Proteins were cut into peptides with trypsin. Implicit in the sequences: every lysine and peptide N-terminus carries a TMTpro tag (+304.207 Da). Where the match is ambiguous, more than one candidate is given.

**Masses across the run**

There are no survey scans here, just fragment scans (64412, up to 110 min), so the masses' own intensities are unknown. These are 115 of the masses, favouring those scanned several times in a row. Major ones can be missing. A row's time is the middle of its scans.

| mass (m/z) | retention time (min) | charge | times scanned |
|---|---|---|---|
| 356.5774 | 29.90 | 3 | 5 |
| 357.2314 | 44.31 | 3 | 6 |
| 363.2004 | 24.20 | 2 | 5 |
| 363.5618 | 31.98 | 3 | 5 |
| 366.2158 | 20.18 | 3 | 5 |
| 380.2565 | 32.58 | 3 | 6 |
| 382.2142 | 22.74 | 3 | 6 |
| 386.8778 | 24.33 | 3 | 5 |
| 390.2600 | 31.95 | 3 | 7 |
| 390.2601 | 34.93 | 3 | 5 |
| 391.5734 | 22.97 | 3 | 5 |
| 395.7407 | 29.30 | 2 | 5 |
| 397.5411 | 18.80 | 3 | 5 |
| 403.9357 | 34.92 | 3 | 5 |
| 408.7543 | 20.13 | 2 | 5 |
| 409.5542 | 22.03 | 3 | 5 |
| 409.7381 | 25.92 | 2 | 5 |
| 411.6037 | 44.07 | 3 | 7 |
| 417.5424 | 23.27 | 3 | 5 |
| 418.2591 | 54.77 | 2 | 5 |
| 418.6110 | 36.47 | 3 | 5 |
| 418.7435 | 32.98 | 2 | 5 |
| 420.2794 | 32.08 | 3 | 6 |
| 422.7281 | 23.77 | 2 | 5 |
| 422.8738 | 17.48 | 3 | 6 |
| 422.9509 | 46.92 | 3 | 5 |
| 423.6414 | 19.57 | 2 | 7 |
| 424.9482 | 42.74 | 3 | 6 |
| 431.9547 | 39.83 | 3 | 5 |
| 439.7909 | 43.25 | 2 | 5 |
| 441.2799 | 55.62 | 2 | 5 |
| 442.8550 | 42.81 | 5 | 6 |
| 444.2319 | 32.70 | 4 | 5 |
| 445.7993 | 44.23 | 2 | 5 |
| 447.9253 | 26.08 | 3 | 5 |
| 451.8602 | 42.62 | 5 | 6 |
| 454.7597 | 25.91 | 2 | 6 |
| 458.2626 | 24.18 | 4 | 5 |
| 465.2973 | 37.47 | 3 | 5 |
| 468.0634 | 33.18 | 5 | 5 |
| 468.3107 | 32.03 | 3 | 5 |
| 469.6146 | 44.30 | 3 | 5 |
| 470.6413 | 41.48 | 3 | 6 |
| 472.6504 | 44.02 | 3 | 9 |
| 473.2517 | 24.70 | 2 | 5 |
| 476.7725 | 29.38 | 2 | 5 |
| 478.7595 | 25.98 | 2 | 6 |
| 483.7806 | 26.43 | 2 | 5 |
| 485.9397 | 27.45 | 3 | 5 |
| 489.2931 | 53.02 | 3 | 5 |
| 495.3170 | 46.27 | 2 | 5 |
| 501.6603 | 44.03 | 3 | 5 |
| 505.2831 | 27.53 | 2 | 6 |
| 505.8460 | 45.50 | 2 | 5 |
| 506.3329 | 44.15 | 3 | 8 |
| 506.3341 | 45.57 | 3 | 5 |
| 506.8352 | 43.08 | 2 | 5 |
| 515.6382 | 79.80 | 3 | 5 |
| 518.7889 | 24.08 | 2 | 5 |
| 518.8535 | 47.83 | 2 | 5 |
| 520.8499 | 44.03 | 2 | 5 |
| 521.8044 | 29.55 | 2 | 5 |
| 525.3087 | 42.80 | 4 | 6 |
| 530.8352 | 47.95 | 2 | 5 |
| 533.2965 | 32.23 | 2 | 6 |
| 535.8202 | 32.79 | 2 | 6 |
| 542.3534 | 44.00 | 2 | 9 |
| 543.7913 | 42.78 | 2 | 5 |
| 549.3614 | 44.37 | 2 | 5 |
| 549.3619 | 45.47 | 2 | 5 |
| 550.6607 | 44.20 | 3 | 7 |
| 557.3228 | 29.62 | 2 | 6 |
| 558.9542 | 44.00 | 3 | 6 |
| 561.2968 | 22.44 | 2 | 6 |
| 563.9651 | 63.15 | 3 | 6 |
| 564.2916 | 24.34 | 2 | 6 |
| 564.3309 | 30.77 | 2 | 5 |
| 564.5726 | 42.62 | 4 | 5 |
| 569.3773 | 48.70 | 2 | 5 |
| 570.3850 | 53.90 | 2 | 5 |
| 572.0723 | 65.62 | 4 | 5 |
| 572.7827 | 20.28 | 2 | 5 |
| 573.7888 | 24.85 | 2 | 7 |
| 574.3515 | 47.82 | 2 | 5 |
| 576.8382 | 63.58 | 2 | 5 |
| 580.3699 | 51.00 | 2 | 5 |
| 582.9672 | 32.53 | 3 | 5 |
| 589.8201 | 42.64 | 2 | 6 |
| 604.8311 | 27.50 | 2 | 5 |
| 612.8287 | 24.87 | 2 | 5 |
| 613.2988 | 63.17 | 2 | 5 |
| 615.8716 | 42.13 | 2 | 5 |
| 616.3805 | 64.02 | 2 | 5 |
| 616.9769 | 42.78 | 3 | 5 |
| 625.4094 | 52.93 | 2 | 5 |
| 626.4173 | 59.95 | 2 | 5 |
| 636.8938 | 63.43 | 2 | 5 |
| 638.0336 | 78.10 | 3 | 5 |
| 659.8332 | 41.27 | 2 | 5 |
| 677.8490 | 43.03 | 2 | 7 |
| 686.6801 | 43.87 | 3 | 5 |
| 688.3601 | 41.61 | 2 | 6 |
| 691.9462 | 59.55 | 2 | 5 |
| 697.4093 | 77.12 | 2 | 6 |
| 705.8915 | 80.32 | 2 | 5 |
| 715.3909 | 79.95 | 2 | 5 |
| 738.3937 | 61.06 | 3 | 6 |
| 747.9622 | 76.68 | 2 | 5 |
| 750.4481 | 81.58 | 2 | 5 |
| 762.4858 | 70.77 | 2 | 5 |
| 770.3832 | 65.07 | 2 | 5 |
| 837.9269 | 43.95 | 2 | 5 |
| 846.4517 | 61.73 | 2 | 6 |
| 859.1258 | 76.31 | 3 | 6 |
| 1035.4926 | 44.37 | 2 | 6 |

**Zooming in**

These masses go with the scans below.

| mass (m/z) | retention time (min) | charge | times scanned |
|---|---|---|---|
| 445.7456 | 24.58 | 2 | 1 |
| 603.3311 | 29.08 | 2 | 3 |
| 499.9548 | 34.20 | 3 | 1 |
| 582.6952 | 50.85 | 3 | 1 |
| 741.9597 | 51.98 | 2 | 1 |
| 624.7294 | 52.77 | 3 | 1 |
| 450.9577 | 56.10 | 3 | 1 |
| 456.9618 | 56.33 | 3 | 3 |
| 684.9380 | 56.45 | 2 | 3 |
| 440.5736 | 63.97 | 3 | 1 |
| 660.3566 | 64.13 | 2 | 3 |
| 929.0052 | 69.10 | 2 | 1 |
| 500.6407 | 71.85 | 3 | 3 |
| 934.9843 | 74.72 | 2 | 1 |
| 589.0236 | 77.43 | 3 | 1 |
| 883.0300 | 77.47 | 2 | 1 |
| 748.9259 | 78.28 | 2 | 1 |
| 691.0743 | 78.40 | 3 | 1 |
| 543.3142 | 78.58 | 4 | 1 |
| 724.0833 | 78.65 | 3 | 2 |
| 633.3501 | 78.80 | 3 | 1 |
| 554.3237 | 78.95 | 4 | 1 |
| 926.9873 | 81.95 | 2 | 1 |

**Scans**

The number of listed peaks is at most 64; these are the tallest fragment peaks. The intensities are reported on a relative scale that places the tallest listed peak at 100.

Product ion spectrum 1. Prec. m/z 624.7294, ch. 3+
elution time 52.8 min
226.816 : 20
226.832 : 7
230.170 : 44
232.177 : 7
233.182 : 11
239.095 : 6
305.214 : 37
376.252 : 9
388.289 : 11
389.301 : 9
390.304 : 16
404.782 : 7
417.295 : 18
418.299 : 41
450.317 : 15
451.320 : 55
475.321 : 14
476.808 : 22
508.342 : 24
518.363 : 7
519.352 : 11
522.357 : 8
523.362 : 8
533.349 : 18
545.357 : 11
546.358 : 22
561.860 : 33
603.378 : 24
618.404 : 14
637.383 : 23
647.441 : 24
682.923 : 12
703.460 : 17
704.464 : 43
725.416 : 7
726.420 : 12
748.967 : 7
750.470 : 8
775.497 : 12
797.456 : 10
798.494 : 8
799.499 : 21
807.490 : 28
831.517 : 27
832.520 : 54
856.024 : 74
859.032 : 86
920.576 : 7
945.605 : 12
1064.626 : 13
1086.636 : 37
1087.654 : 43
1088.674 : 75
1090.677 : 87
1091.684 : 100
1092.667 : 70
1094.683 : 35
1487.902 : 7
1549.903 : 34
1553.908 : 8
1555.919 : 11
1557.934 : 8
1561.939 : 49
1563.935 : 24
Peak annotations: 305.21 -> intact tag, 376.25 -> b1, 404.78 -> b2++, 451.32 -> y1, 476.81 -> b4++, 508.34 -> y2, 533.35 -> b5++, 561.86 -> b6++, 618.40 -> b7++, 637.38 -> y3, 682.92 -> b8++, 748.97 -> y9++, 750.47 -> y4, 807.49 -> y5, 920.58 -> y6, 1064.63 -> y8
First choice: AKGSIGIEGK
Reliability: 0.99
Looks chimeric with: IGAGPVK/2 at m/z 625.41, with 475.32 -> b2, 546.36 -> b3, 603.38 -> b4, 647.44 -> y3, 704.46 -> y4, 775.50 -> y5, 799.50 -> b6, 832.52 -> y6

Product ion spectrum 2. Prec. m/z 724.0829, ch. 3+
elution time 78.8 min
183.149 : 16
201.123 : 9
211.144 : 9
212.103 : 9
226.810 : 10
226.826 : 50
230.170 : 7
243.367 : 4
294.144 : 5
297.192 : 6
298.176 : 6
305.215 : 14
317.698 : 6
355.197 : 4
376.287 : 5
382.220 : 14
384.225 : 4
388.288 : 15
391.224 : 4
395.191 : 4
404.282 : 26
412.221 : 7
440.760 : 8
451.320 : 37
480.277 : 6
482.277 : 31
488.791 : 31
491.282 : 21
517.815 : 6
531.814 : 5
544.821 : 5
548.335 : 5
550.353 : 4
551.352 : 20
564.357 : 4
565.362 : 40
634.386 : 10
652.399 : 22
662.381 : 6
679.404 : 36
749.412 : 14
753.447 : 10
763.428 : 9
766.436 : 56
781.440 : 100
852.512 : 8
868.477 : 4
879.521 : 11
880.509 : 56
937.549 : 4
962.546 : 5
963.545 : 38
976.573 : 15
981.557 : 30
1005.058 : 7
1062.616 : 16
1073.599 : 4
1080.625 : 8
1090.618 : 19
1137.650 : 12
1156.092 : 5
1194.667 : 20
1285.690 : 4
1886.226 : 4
Peak annotations: 183.15 -> internal-PL-CO, 201.12 -> internal-VT, 211.14 -> internal-PL, 212.10 -> internal-GGP, 298.18 -> internal-PLS, 305.22 -> intact tag, 355.20 -> internal-GPLS, 376.29 -> a1, 404.28 -> b1, 412.22 -> internal-PLSN, 451.32 -> y1, 480.28 -> y6-NH3++, 488.79 -> y6++, 548.34 -> y2-NH3, 551.35 -> b2, 565.36 -> y2, 634.39 -> b3-H2O, 652.40 -> b3, 662.38 -> y3-NH3, 679.40 -> y3, 749.41 -> y4-NH3, 753.45 -> a4, 763.43 -> b4-H2O, 766.44 -> y4, 781.44 -> b4, 852.51 -> a5, 879.52 -> y5, 880.51 -> b5, 963.55 -> b6-H2O, 976.57 -> y6, 981.56 -> b6, 1062.62 -> b7-H2O, 1073.60 -> y8-NH3, 1080.63 -> b7, 1090.62 -> y8, 1137.65 -> b8, 1194.67 -> b9
First choice: VFTEVTVGGPLSNNK
Reliability: 0.99

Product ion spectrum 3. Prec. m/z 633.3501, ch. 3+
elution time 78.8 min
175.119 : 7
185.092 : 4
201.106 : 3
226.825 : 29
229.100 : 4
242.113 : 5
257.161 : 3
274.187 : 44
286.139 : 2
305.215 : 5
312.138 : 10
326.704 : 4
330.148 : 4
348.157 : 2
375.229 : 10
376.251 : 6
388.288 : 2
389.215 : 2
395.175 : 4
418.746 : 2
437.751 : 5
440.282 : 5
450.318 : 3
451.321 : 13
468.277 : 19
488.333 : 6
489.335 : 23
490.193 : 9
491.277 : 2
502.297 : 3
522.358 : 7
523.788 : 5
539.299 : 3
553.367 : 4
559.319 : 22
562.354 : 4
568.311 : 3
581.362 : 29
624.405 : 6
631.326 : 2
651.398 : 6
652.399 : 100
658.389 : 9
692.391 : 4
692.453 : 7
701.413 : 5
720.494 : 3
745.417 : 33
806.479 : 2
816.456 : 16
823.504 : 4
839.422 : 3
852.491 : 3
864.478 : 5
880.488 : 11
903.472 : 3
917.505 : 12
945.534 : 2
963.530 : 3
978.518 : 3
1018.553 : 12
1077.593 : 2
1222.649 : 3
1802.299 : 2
Peak annotations: 175.12 -> y1, 201.11 -> internal-PM-CO, 229.10 -> internal-PM, 257.16 -> y2-NH3, 274.19 -> y2, 286.14 -> internal-GLD, 305.22 -> intact tag, 312.14 -> internal-PMT-H2O, 330.15 -> internal-PMT, 389.22 -> y3, 440.28 -> a1, 468.28 -> b1, 502.30 -> y4, 553.37 -> a2, 559.32 -> y5, 581.36 -> b2, 624.41 -> a3, 652.40 -> b3, 658.39 -> y6, 745.42 -> y7, 816.46 -> y8, 852.49 -> a5, 880.49 -> b5, 917.51 -> y9, 963.53 -> b6-H2O, 1018.55 -> y10, 1222.65 -> b9-H2O
First choice: YLAPMTTASVGLDVR
Reliability: 0.99

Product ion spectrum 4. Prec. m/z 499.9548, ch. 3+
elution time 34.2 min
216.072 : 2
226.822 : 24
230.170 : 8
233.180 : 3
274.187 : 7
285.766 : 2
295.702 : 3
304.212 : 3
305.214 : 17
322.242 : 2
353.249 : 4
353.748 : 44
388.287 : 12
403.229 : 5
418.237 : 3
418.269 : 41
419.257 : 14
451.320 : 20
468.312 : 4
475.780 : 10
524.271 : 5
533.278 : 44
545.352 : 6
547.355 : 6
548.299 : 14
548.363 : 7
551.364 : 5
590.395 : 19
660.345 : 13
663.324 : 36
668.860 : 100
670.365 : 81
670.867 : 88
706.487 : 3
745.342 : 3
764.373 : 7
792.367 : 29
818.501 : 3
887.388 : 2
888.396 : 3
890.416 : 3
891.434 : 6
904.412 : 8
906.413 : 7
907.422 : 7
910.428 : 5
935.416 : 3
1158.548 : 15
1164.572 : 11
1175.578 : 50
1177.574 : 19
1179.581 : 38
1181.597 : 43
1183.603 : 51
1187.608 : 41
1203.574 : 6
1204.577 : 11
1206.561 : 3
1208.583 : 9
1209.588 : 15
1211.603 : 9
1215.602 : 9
Peak annotations: 295.70 -> y2-NH3++, 304.21 -> y2++, 305.21 -> intact tag, 353.75 -> y3++, 418.27 -> y4++, 419.26 -> b1, 451.32 -> y1, 475.78 -> y5++, 524.27 -> b6++, 548.30 -> b2, 590.40 -> y2-NH3, 663.32 -> b3, 706.49 -> y3, 764.37 -> a4, 792.37 -> b4, 818.50 -> y4-NH3, 891.43 -> b5
First choice: NEDEVRK
Reliability: 0.99

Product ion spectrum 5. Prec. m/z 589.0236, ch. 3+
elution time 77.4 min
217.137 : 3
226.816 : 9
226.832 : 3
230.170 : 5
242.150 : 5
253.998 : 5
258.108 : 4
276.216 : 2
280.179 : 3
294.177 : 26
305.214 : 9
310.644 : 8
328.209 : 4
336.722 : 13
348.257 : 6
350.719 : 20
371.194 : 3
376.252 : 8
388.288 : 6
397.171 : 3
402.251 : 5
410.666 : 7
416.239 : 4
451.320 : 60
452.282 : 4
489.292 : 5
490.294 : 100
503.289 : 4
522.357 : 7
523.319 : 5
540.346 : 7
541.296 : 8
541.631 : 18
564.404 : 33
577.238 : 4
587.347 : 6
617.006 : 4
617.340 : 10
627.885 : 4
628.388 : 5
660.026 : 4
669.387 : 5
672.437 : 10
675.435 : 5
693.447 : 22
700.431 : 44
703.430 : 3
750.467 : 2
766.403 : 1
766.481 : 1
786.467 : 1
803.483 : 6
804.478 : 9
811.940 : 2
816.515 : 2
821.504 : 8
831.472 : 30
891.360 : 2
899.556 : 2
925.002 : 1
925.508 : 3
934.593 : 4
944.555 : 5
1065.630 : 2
Peak annotations: 242.15 -> internal-LQ, 258.11 -> internal-QE, 305.21 -> intact tag, 348.26 -> a1, 371.19 -> internal-LQE, 376.25 -> b1, 402.25 -> y4-H2O++, 451.32 -> y1, 490.29 -> b2, 564.40 -> y2, 587.35 -> b3, 672.44 -> a4, 675.44 -> y3-H2O, 693.45 -> y3, 700.43 -> b4, 804.48 -> y4-NH3, 821.50 -> y4, 831.47 -> b5, 934.59 -> y5, 944.56 -> b6, 1065.63 -> y6
First choice: ANPLMLQEIK
Reliability: 0.99

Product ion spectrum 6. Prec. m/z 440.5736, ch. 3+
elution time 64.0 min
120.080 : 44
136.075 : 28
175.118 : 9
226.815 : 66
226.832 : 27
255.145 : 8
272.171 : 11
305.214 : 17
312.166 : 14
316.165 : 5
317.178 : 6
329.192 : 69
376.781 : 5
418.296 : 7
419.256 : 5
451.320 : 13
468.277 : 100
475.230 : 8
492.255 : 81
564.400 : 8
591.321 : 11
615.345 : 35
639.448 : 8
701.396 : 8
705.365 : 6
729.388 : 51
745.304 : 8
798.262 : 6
Peak annotations: 120.08 -> immonium F, 136.08 -> immonium Y, 175.12 -> y1, 255.15 -> y2-NH3, 272.17 -> y2, 305.21 -> intact tag, 312.17 -> y3-NH3, 329.19 -> y3, 468.28 -> b1, 475.23 -> y4-NH3, 492.26 -> y4, 591.32 -> y5, 615.35 -> b2, 701.40 -> a3, 705.37 -> y6, 729.39 -> b3
First choice: YFNVYGPR
Reliability: 0.99

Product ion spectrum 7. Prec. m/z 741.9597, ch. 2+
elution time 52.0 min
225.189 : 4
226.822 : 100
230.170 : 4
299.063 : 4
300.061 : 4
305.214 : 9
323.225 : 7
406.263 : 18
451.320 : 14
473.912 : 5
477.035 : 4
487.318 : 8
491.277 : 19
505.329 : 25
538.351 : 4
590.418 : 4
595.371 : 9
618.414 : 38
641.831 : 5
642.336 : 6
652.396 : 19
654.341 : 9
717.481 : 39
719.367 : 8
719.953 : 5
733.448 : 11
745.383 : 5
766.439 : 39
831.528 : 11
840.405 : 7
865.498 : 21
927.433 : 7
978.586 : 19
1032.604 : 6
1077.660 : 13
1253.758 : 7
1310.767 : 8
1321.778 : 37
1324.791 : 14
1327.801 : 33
Peak annotations: 305.21 -> intact tag, 406.26 -> b1, 451.32 -> y1, 487.32 -> b2-H2O, 505.33 -> b2, 538.35 -> y2, 590.42 -> a3, 595.37 -> y3, 618.41 -> b3, 652.40 -> y4, 717.48 -> b4, 733.45 -> prec-NH3++, 766.44 -> y5, 831.53 -> b5, 865.50 -> y6, 978.59 -> y7, 1032.60 -> b8, 1077.66 -> y8
First choice: TVLVNGGSK
Reliability: 0.99

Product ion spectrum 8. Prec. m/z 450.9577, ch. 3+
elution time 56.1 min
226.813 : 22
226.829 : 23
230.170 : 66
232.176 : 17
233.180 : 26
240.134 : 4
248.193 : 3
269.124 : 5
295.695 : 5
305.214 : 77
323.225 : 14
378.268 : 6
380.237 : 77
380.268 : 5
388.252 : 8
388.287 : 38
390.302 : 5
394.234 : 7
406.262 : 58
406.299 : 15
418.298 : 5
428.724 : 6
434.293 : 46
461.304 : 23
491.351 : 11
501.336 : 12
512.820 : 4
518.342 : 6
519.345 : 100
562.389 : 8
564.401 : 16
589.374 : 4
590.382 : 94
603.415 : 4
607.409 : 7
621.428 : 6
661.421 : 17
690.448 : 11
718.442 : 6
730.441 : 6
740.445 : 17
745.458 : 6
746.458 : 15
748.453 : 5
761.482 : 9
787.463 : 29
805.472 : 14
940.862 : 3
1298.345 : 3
Peak annotations: 240.13 -> internal-S(-18.01)GI, 269.12 -> internal-AAS(-18.01)G, 305.21 -> intact tag, 378.27 -> a1, 406.26 -> b1, 434.29 -> y1-NH3, 491.35 -> a2, 501.34 -> b2-H2O, 519.35 -> b2, 562.39 -> a3, 564.40 -> y2, 590.38 -> b3, 603.42 -> y3-H2O, 621.43 -> y3, 661.42 -> b4, 690.45 -> y4, 730.44 -> b5, 761.48 -> y5, 787.46 -> b6
First choice: TLAAS(-18.01)GIK
Reliability: 0.85

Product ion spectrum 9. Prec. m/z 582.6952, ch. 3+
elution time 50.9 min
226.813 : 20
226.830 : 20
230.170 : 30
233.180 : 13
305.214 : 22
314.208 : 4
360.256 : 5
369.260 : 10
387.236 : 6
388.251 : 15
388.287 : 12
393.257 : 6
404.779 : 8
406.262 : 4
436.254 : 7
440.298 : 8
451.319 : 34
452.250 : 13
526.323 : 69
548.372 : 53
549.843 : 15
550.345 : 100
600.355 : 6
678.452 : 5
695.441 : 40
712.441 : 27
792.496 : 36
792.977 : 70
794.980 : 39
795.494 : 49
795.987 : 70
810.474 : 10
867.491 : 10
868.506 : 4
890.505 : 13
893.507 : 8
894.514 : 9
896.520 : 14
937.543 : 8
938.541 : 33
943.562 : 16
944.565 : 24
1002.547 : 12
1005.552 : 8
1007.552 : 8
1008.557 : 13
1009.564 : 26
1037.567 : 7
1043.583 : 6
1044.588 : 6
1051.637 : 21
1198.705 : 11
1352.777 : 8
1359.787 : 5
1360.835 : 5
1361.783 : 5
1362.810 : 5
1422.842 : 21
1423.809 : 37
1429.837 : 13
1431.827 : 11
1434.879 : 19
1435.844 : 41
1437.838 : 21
Peak annotations: 305.21 -> intact tag, 369.26 -> b1++, 404.78 -> b2++, 440.30 -> b3++, 451.32 -> y1, 526.32 -> b5++, 548.37 -> y2, 695.44 -> y3, 810.47 -> y4, 867.49 -> y5, 1009.56 -> y7, 1051.64 -> b5, 1198.71 -> b6
First choice: KAAGDFPK
Reliability: 0.99

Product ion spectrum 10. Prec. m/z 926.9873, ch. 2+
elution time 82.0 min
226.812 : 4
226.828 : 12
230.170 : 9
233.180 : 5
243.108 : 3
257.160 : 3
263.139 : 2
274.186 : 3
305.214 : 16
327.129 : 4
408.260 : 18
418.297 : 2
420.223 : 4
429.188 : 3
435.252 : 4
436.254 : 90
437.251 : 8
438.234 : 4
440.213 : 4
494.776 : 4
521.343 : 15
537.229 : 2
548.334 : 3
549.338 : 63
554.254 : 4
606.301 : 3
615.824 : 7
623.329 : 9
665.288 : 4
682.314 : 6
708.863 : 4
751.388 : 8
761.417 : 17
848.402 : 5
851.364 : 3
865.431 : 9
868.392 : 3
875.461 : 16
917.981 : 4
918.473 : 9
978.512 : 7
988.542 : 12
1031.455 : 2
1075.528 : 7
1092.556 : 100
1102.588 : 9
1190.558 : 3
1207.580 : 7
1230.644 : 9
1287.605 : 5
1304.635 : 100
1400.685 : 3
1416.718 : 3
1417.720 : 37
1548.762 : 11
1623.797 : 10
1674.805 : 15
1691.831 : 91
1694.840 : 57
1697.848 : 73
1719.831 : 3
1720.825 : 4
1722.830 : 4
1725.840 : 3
Peak annotations: 243.11 -> internal-NQ, 257.16 -> y2-NH3, 263.14 -> internal-YV, 274.19 -> y2, 305.21 -> intact tag, 327.13 -> internal-PDN, 408.26 -> a1, 420.22 -> y3-NH3, 429.19 -> internal-NQW, 436.25 -> b1, 437.25 -> y3, 440.21 -> internal-LPDN, 521.34 -> a2, 549.34 -> b2, 554.25 -> internal-PDNIN, 606.30 -> y4-NH3, 623.33 -> y4, 682.31 -> internal-PDNINQ, 751.39 -> y5, 761.42 -> b4, 848.40 -> y6-NH3, 865.43 -> y6, 875.46 -> b5, 917.98 -> prec-H2O++, 918.47 -> prec-NH3++, 978.51 -> y7, 988.54 -> b6, 1075.53 -> y8-NH3, 1092.56 -> y8, 1102.59 -> b7, 1190.56 -> y9-NH3, 1207.58 -> y9, 1230.64 -> b8, 1287.61 -> y10-NH3, 1304.64 -> y10, 1400.69 -> y11-NH3, 1416.72 -> b9, 1417.72 -> y11
First choice: MLPDNINQWYVR
Reliability: 0.99

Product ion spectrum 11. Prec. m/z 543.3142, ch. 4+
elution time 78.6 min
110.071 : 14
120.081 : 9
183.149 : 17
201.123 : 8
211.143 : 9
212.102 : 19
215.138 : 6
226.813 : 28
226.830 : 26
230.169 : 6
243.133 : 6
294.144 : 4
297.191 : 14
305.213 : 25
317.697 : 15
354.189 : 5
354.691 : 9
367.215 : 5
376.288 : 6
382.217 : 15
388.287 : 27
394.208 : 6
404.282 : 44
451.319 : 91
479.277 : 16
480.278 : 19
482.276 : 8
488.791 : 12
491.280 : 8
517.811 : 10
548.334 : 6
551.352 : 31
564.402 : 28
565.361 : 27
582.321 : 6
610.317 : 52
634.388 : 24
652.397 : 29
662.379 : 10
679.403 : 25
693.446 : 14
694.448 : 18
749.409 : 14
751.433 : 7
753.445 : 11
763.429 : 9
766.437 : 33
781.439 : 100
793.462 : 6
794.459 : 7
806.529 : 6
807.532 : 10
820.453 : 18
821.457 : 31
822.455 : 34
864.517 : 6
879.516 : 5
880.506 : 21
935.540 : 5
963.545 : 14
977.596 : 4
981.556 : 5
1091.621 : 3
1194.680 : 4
The same neutral mass as scan 2, at another charge and at about the same time. Shared peaks include scan 2's b5, b6, y1, y2, y3, y4, y5 and y6++.
Peak annotations: 120.08 -> immonium F, 183.15 -> internal-PL-CO, 201.12 -> internal-VT, 211.14 -> internal-PL, 212.10 -> internal-GGP, 305.21 -> intact tag, 376.29 -> a1, 404.28 -> b1, 451.32 -> y1, 480.28 -> y6-NH3++, 488.79 -> y6++, 548.33 -> y2-NH3, 551.35 -> b2, 565.36 -> y2, 634.39 -> b3-H2O, 652.40 -> b3, 662.38 -> y3-NH3, 679.40 -> y3, 749.41 -> y4-NH3, 753.45 -> a4, 763.43 -> b4-H2O, 766.44 -> y4, 781.44 -> b4, 879.52 -> y5, 880.51 -> b5, 963.55 -> b6-H2O, 981.56 -> b6
First choice: VFTEVTVGGPLSNNK
Reliability: 0.99
Looks chimeric with: SSMPIIELK/3 at m/z 542.66, with 479.28 -> b2, 564.40 -> y2, 610.32 -> b3, 693.45 -> y3, 806.53 -> y4, 820.45 -> b5

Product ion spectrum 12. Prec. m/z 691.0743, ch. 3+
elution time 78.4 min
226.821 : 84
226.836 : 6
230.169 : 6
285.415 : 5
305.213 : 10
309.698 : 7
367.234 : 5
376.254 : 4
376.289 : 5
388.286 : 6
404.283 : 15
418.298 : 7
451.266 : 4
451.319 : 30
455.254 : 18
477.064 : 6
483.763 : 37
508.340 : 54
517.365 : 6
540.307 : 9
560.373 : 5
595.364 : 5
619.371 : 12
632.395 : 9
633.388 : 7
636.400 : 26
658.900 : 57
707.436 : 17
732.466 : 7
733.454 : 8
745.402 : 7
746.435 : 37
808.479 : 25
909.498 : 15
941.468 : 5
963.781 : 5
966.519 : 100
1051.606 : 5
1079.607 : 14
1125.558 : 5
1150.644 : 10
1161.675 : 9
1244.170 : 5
Peak annotations: 305.21 -> intact tag, 376.29 -> a1, 404.28 -> b1, 451.32 -> y1, 508.34 -> y2, 517.37 -> b2, 619.37 -> y3-NH3, 632.40 -> b3, 636.40 -> y3, 707.44 -> y4, 746.44 -> b4, 808.48 -> y5, 909.50 -> b5, 966.52 -> b6, 1051.61 -> a7, 1079.61 -> b7, 1150.64 -> b8
First choice: VLN(+0.98)NYGIALTAQGK
Reliability: 0.90
Other candidates: VLNN(+0.98)YGIALTAQGK, probability 0.10
Positional isomers that this scan does not fully resolve.

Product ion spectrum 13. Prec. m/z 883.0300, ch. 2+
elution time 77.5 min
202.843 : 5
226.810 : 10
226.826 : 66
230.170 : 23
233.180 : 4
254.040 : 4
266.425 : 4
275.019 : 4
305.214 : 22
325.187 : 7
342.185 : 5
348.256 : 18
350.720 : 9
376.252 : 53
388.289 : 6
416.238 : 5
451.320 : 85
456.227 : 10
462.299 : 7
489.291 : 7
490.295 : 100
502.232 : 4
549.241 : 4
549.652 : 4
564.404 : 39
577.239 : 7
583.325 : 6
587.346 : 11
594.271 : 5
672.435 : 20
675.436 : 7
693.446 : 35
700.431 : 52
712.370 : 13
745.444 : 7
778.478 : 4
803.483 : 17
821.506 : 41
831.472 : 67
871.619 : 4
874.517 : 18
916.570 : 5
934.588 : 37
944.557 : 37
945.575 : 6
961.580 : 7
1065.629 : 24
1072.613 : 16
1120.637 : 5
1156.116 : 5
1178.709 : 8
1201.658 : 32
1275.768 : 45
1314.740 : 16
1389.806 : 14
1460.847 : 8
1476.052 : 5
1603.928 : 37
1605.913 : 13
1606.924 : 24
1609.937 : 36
Same neutral mass as scan 5, at another charge and at about the same time. Recurring here: that scan's b5, b6, y1, y2, y3, y4, y5 and y6.
Peak annotations: 305.21 -> intact tag, 325.19 -> internal-NPL, 342.19 -> internal-PLM, 348.26 -> a1, 376.25 -> b1, 451.32 -> y1, 456.23 -> internal-NPLM, 462.30 -> a2, 490.30 -> b2, 502.23 -> internal-MLQE, 564.40 -> y2, 583.33 -> internal-PLMLQ, 587.35 -> b3, 672.44 -> a4, 675.44 -> y3-H2O, 693.45 -> y3, 700.43 -> b4, 712.37 -> internal-PLMLQE, 821.51 -> y4, 831.47 -> b5, 874.52 -> prec-NH3++, 916.57 -> y5-H2O, 934.59 -> y5, 944.56 -> b6, 1065.63 -> y6, 1072.61 -> b7, 1178.71 -> y7, 1201.66 -> b8, 1275.77 -> y8, 1314.74 -> b9, 1389.81 -> y9
First choice: ANPLMLQEIK
Reliability: 0.99

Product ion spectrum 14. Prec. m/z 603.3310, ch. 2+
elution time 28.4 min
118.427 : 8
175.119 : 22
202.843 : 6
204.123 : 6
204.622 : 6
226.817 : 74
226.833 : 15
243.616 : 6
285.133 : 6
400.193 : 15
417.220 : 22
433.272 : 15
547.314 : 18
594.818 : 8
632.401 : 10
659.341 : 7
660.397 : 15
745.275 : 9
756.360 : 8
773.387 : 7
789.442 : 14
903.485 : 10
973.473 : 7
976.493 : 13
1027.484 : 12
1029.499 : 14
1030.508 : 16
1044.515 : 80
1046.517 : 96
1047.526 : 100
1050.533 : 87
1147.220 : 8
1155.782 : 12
Peak annotations: 175.12 -> y1, 400.19 -> y3-NH3, 417.22 -> y3, 433.27 -> b1, 547.31 -> b2, 594.82 -> prec-NH3++, 632.40 -> a3, 659.34 -> y5, 660.40 -> b3, 756.36 -> y6-NH3, 773.39 -> y6, 789.44 -> b4, 903.49 -> b5
First choice: QNLENQR
Reliability: 0.90

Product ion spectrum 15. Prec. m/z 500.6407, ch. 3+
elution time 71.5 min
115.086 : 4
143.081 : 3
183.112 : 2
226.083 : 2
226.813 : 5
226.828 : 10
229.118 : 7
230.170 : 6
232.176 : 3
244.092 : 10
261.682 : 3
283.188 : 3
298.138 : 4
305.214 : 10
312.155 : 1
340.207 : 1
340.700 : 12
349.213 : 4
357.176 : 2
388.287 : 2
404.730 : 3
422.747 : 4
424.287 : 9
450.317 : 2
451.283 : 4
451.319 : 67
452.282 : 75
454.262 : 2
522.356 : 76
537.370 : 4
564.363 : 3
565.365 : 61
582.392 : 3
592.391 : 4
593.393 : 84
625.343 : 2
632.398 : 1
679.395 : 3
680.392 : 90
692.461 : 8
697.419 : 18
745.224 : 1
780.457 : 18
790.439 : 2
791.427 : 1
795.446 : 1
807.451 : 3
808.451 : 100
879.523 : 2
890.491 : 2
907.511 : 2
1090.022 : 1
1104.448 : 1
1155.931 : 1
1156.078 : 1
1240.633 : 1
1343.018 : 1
Peak annotations: 115.09 -> internal-AA-CO, 143.08 -> internal-AA, 229.12 -> internal-LD, 244.09 -> internal-DQ, 261.68 -> y2++, 305.21 -> intact tag, 357.18 -> internal-LDQ, 424.29 -> a1, 451.32 -> y1, 452.28 -> b1, 522.36 -> y2, 537.37 -> a2, 565.37 -> b2, 593.39 -> y3, 680.39 -> b3, 692.46 -> y4, 780.46 -> a4, 790.44 -> b4-H2O, 791.43 -> b4-NH3, 808.45 -> b4, 879.52 -> a5, 890.49 -> b5-NH3, 907.51 -> b5
First choice: FLDQVAAK
Reliability: 0.99

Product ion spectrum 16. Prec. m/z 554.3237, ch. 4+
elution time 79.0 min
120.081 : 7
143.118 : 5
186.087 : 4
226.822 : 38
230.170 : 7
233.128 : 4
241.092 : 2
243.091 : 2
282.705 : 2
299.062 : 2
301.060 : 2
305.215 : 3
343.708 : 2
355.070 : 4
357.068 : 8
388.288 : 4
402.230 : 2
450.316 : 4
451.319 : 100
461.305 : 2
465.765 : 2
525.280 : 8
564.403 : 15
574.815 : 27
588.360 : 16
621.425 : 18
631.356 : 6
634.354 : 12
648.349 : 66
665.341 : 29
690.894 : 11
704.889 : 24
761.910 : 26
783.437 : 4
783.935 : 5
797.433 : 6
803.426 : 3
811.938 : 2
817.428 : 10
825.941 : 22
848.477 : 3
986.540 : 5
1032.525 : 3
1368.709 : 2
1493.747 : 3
Peak annotations: 120.08 -> immonium F, 186.09 -> internal-NA, 282.71 -> y2++, 305.22 -> intact tag, 451.32 -> y1, 525.28 -> b7++, 564.40 -> y2, 574.82 -> b8++, 621.43 -> y3, 648.35 -> b9++, 665.34 -> b4, 704.89 -> b10++, 761.91 -> b11++, 797.43 -> b12++, 817.43 -> b13-NH3++, 825.94 -> b13++, 1032.53 -> b7-NH3
First choice: SASDIRDVFINAGIK
Reliability: 0.99

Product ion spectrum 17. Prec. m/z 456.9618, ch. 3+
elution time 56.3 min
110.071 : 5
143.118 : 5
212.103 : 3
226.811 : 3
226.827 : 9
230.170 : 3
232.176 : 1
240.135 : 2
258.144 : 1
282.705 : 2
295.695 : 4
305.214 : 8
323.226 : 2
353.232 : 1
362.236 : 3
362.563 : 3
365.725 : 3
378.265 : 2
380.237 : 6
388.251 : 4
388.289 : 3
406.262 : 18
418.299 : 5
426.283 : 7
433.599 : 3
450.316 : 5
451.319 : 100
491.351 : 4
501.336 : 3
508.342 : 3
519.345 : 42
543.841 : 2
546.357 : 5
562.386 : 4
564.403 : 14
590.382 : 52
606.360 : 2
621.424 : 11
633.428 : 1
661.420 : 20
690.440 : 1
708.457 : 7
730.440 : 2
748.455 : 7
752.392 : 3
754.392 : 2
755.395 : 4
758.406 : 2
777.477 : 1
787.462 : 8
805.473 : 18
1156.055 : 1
Against scan 8, the neutral mass is about 18.01 Da heavier. Shared peaks include that scan's b1, b2, b3, b4, y2 and y3. Moved by the same mass: that scan's b5 to 748.46, b6 to 805.47, y4 to 708.46.
Peak annotations: 240.14 -> internal-SGI-H2O, 258.14 -> internal-SGI, 282.71 -> y2++, 305.21 -> intact tag, 378.27 -> a1, 406.26 -> b1, 451.32 -> y1, 491.35 -> a2, 501.34 -> b2-H2O, 519.35 -> b2, 562.39 -> a3, 564.40 -> y2, 590.38 -> b3, 621.42 -> y3, 633.43 -> a4, 661.42 -> b4, 690.44 -> y4-H2O, 708.46 -> y4, 730.44 -> b5-H2O, 748.46 -> b5, 777.48 -> a6, 787.46 -> b6-H2O, 805.47 -> b6
First choice: TLAASGIK
Reliability: 0.99

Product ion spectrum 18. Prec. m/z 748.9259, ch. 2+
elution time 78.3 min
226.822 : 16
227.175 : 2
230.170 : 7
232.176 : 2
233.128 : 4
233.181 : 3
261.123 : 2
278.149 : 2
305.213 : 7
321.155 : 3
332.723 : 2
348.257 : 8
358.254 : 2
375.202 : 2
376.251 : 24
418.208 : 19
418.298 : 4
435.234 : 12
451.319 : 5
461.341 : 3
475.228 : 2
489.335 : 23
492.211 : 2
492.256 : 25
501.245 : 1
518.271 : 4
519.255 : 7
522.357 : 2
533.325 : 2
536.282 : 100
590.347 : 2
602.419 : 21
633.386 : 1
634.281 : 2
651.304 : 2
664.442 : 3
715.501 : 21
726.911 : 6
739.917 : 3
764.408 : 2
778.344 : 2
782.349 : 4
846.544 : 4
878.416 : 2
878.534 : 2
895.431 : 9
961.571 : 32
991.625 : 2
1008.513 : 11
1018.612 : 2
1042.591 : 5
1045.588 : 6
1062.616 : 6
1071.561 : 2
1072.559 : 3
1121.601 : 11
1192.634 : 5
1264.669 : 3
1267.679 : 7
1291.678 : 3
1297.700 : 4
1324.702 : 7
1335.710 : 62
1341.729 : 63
Peak annotations: 227.18 -> internal-II, 233.13 -> internal-PY-CO, 261.12 -> internal-PY, 305.21 -> intact tag, 321.16 -> y2-NH3, 348.26 -> a1, 376.25 -> b1, 418.21 -> y3-NH3, 435.23 -> y3, 461.34 -> a2, 489.34 -> b2, 518.27 -> y4-H2O, 519.26 -> y4-NH3, 536.28 -> y4, 602.42 -> b3, 634.28 -> y5-NH3, 651.30 -> y5, 715.50 -> b4, 739.92 -> prec-H2O++, 782.35 -> y6, 846.54 -> b5, 895.43 -> y7, 961.57 -> b6, 1008.51 -> y8, 1062.62 -> b7, 1121.60 -> y9
First choice: AIILMDTPYR
Reliability: 0.90
Other candidates: AIIIMDTPYR, probability 0.05
The sequence fits with Ile and with Leu.

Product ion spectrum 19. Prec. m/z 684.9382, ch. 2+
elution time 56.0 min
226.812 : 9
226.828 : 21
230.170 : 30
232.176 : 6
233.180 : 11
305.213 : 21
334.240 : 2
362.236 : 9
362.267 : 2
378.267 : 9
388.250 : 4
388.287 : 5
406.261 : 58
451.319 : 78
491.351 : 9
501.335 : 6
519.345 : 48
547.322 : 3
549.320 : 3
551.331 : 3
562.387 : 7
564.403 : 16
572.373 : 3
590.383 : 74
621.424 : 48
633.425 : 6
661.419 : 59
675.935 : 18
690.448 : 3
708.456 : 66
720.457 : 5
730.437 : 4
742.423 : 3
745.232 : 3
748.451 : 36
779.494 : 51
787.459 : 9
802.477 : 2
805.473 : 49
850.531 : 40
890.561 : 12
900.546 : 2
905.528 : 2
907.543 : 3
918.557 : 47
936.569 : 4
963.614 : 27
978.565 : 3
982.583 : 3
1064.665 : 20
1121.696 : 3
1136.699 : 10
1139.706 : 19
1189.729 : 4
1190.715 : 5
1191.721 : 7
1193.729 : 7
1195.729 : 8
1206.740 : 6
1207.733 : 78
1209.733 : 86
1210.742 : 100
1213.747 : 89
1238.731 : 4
The same neutral mass as scan 17, at another charge and at about the same time. Shared peaks include that scan's b3, b4, b5, b6, y1, y2, y3 and y4.
Peak annotations: 305.21 -> intact tag, 378.27 -> a1, 406.26 -> b1, 451.32 -> y1, 491.35 -> a2, 501.34 -> b2-H2O, 519.35 -> b2, 562.39 -> a3, 564.40 -> y2, 572.37 -> b3-H2O, 590.38 -> b3, 621.42 -> y3, 633.43 -> a4, 661.42 -> b4, 675.94 -> prec-H2O++, 690.45 -> y4-H2O, 708.46 -> y4, 720.46 -> a5, 730.44 -> b5-H2O, 748.45 -> b5, 779.49 -> y5, 787.46 -> b6-H2O, 805.47 -> b6, 850.53 -> y6, 890.56 -> a7, 900.55 -> b7-H2O, 918.56 -> b7, 963.61 -> y7
First choice: TLAASGIK
Reliability: 0.99

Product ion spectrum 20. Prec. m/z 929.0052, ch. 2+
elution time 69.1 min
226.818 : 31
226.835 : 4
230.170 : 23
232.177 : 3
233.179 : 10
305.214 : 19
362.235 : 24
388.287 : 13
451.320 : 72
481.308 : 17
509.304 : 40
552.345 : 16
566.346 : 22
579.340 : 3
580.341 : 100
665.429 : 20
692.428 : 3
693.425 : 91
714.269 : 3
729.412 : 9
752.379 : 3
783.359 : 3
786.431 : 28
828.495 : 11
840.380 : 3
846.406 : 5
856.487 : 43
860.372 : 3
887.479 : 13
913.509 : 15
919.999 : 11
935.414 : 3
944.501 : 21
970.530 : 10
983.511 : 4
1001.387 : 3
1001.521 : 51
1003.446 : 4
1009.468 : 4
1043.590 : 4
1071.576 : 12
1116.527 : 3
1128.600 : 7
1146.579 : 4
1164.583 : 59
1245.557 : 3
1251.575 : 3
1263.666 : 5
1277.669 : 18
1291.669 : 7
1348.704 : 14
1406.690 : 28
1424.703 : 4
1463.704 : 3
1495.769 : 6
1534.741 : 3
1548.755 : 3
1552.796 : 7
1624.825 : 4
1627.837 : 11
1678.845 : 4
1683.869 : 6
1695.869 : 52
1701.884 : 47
Peak annotations: 305.21 -> intact tag, 362.24 -> b1, 451.32 -> y1, 481.31 -> a2, 509.30 -> b2, 552.35 -> a3, 566.35 -> y2, 580.34 -> b3, 665.43 -> a4, 693.43 -> b4, 729.41 -> y3, 786.43 -> y4, 828.50 -> a5, 856.49 -> b5, 887.48 -> y5, 913.51 -> b6, 920.00 -> prec-H2O++, 944.50 -> y6, 970.53 -> b7, 983.51 -> y7-H2O, 1001.52 -> y7, 1043.59 -> a8, 1071.58 -> b8, 1128.60 -> b9, 1146.58 -> y8-H2O, 1164.58 -> y8, 1263.67 -> a10, 1277.67 -> y9, 1291.67 -> b10, 1348.70 -> y10, 1406.69 -> b11, 1495.77 -> y11
First choice: GFAIYGGTGYDK
Reliability: 0.99

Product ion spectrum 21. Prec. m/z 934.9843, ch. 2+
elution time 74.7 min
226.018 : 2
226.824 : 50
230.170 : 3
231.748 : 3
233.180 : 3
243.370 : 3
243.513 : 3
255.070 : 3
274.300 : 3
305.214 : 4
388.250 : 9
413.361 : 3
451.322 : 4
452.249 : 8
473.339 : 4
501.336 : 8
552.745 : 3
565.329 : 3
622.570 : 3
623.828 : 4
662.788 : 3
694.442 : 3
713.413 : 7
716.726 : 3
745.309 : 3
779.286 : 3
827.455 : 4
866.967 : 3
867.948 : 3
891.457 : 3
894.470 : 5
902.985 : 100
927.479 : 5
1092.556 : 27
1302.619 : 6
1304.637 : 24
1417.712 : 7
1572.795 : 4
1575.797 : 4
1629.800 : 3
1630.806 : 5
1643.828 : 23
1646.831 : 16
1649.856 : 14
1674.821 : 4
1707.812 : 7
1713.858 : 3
Compared with scan 10, this peptide measures about 15.99 Da heavier. Shared peaks include scan 10's y8, y10 and y11. Moved by the same mass: scan 10's b1 to 452.25, b2 to 565.33, b5 to 891.46.
Peak annotations: 305.21 -> intact tag, 452.25 -> b1, 501.34 -> b2-CH4SO, 565.33 -> b2, 713.41 -> b4-CH4SO, 827.46 -> b5-CH4SO, 891.46 -> b5, 902.99 -> prec-CH4SO++, 1092.56 -> y8, 1304.64 -> y10, 1417.71 -> y11
First choice: M(+15.99)LPDNINQWYVR
Reliability: 0.90

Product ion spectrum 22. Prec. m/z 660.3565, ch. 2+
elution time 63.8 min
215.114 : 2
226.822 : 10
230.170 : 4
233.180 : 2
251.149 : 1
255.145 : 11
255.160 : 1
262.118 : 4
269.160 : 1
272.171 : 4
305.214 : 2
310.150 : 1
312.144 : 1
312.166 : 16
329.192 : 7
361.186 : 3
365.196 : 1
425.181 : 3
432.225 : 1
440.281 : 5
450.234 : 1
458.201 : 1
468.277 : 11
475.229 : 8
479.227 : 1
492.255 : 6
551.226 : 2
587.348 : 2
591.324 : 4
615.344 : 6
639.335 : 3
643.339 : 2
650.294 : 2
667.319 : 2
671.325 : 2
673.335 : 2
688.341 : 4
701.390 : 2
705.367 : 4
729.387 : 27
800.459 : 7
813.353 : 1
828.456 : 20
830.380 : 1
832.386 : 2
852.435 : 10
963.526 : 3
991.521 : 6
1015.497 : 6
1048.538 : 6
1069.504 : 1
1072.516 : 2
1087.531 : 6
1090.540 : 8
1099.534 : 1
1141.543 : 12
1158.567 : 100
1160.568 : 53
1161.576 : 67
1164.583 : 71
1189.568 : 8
The same neutral mass as scan 6, in a different charge state and at about the same time. Recurring here: that scan's b1, b2, b3, y2, y3, y4, y5 and y6.
Peak annotations: 255.15 -> y2-NH3, 272.17 -> y2, 305.21 -> intact tag, 312.17 -> y3-NH3, 329.19 -> y3, 361.19 -> internal-FNV, 440.28 -> a1, 468.28 -> b1, 475.23 -> y4-NH3, 492.26 -> y4, 587.35 -> a2, 591.32 -> y5, 615.34 -> b2, 688.34 -> y6-NH3, 701.39 -> a3, 705.37 -> y6, 729.39 -> b3, 800.46 -> a4, 828.46 -> b4, 852.44 -> y7, 963.53 -> a5, 991.52 -> b5, 1048.54 -> b6
First choice: YFNVYGPR
Reliability: 0.99

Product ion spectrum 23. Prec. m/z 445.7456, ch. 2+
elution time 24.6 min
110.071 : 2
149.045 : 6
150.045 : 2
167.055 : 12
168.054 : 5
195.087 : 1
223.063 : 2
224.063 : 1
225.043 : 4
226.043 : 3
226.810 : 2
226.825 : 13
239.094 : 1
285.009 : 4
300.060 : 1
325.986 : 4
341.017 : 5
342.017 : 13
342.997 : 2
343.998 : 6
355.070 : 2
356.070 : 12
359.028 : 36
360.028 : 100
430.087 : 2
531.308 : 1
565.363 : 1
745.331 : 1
Peak annotations: no ion series assigned
First choice: unassigned

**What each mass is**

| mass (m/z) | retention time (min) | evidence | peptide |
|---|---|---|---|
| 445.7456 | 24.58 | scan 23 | unassigned |
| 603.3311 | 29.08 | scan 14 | QNLENQR |
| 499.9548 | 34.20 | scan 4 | NEDEVRK |
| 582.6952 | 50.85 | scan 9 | KAAGDFPK |
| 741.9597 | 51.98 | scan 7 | TVLVNGGSK |
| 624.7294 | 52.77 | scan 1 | AKGSIGIEGK |
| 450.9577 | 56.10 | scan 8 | TLAAS(-18.01)GIK |
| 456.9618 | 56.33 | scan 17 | TLAASGIK |
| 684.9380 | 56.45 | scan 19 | TLAASGIK |
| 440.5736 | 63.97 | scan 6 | YFNVYGPR |
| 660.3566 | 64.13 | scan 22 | YFNVYGPR |
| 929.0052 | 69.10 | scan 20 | GFAIYGGTGYDK |
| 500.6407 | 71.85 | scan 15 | FLDQVAAK |
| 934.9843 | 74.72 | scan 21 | M(+15.99)LPDNINQWYVR |
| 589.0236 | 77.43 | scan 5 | ANPLMLQEIK |
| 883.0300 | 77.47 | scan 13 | ANPLMLQEIK |
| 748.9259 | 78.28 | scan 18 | AIILMDTPYR |
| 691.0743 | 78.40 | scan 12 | VLN(+0.98)NYGIALTAQGK (site uncertain) |
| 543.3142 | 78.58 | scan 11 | VFTEVTVGGPLSNNK |
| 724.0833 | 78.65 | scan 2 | VFTEVTVGGPLSNNK |
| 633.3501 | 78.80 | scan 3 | YLAPMTTASVGLDVR |
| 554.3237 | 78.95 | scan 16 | SASDIRDVFINAGIK |
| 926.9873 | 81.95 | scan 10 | MLPDNINQWYVR |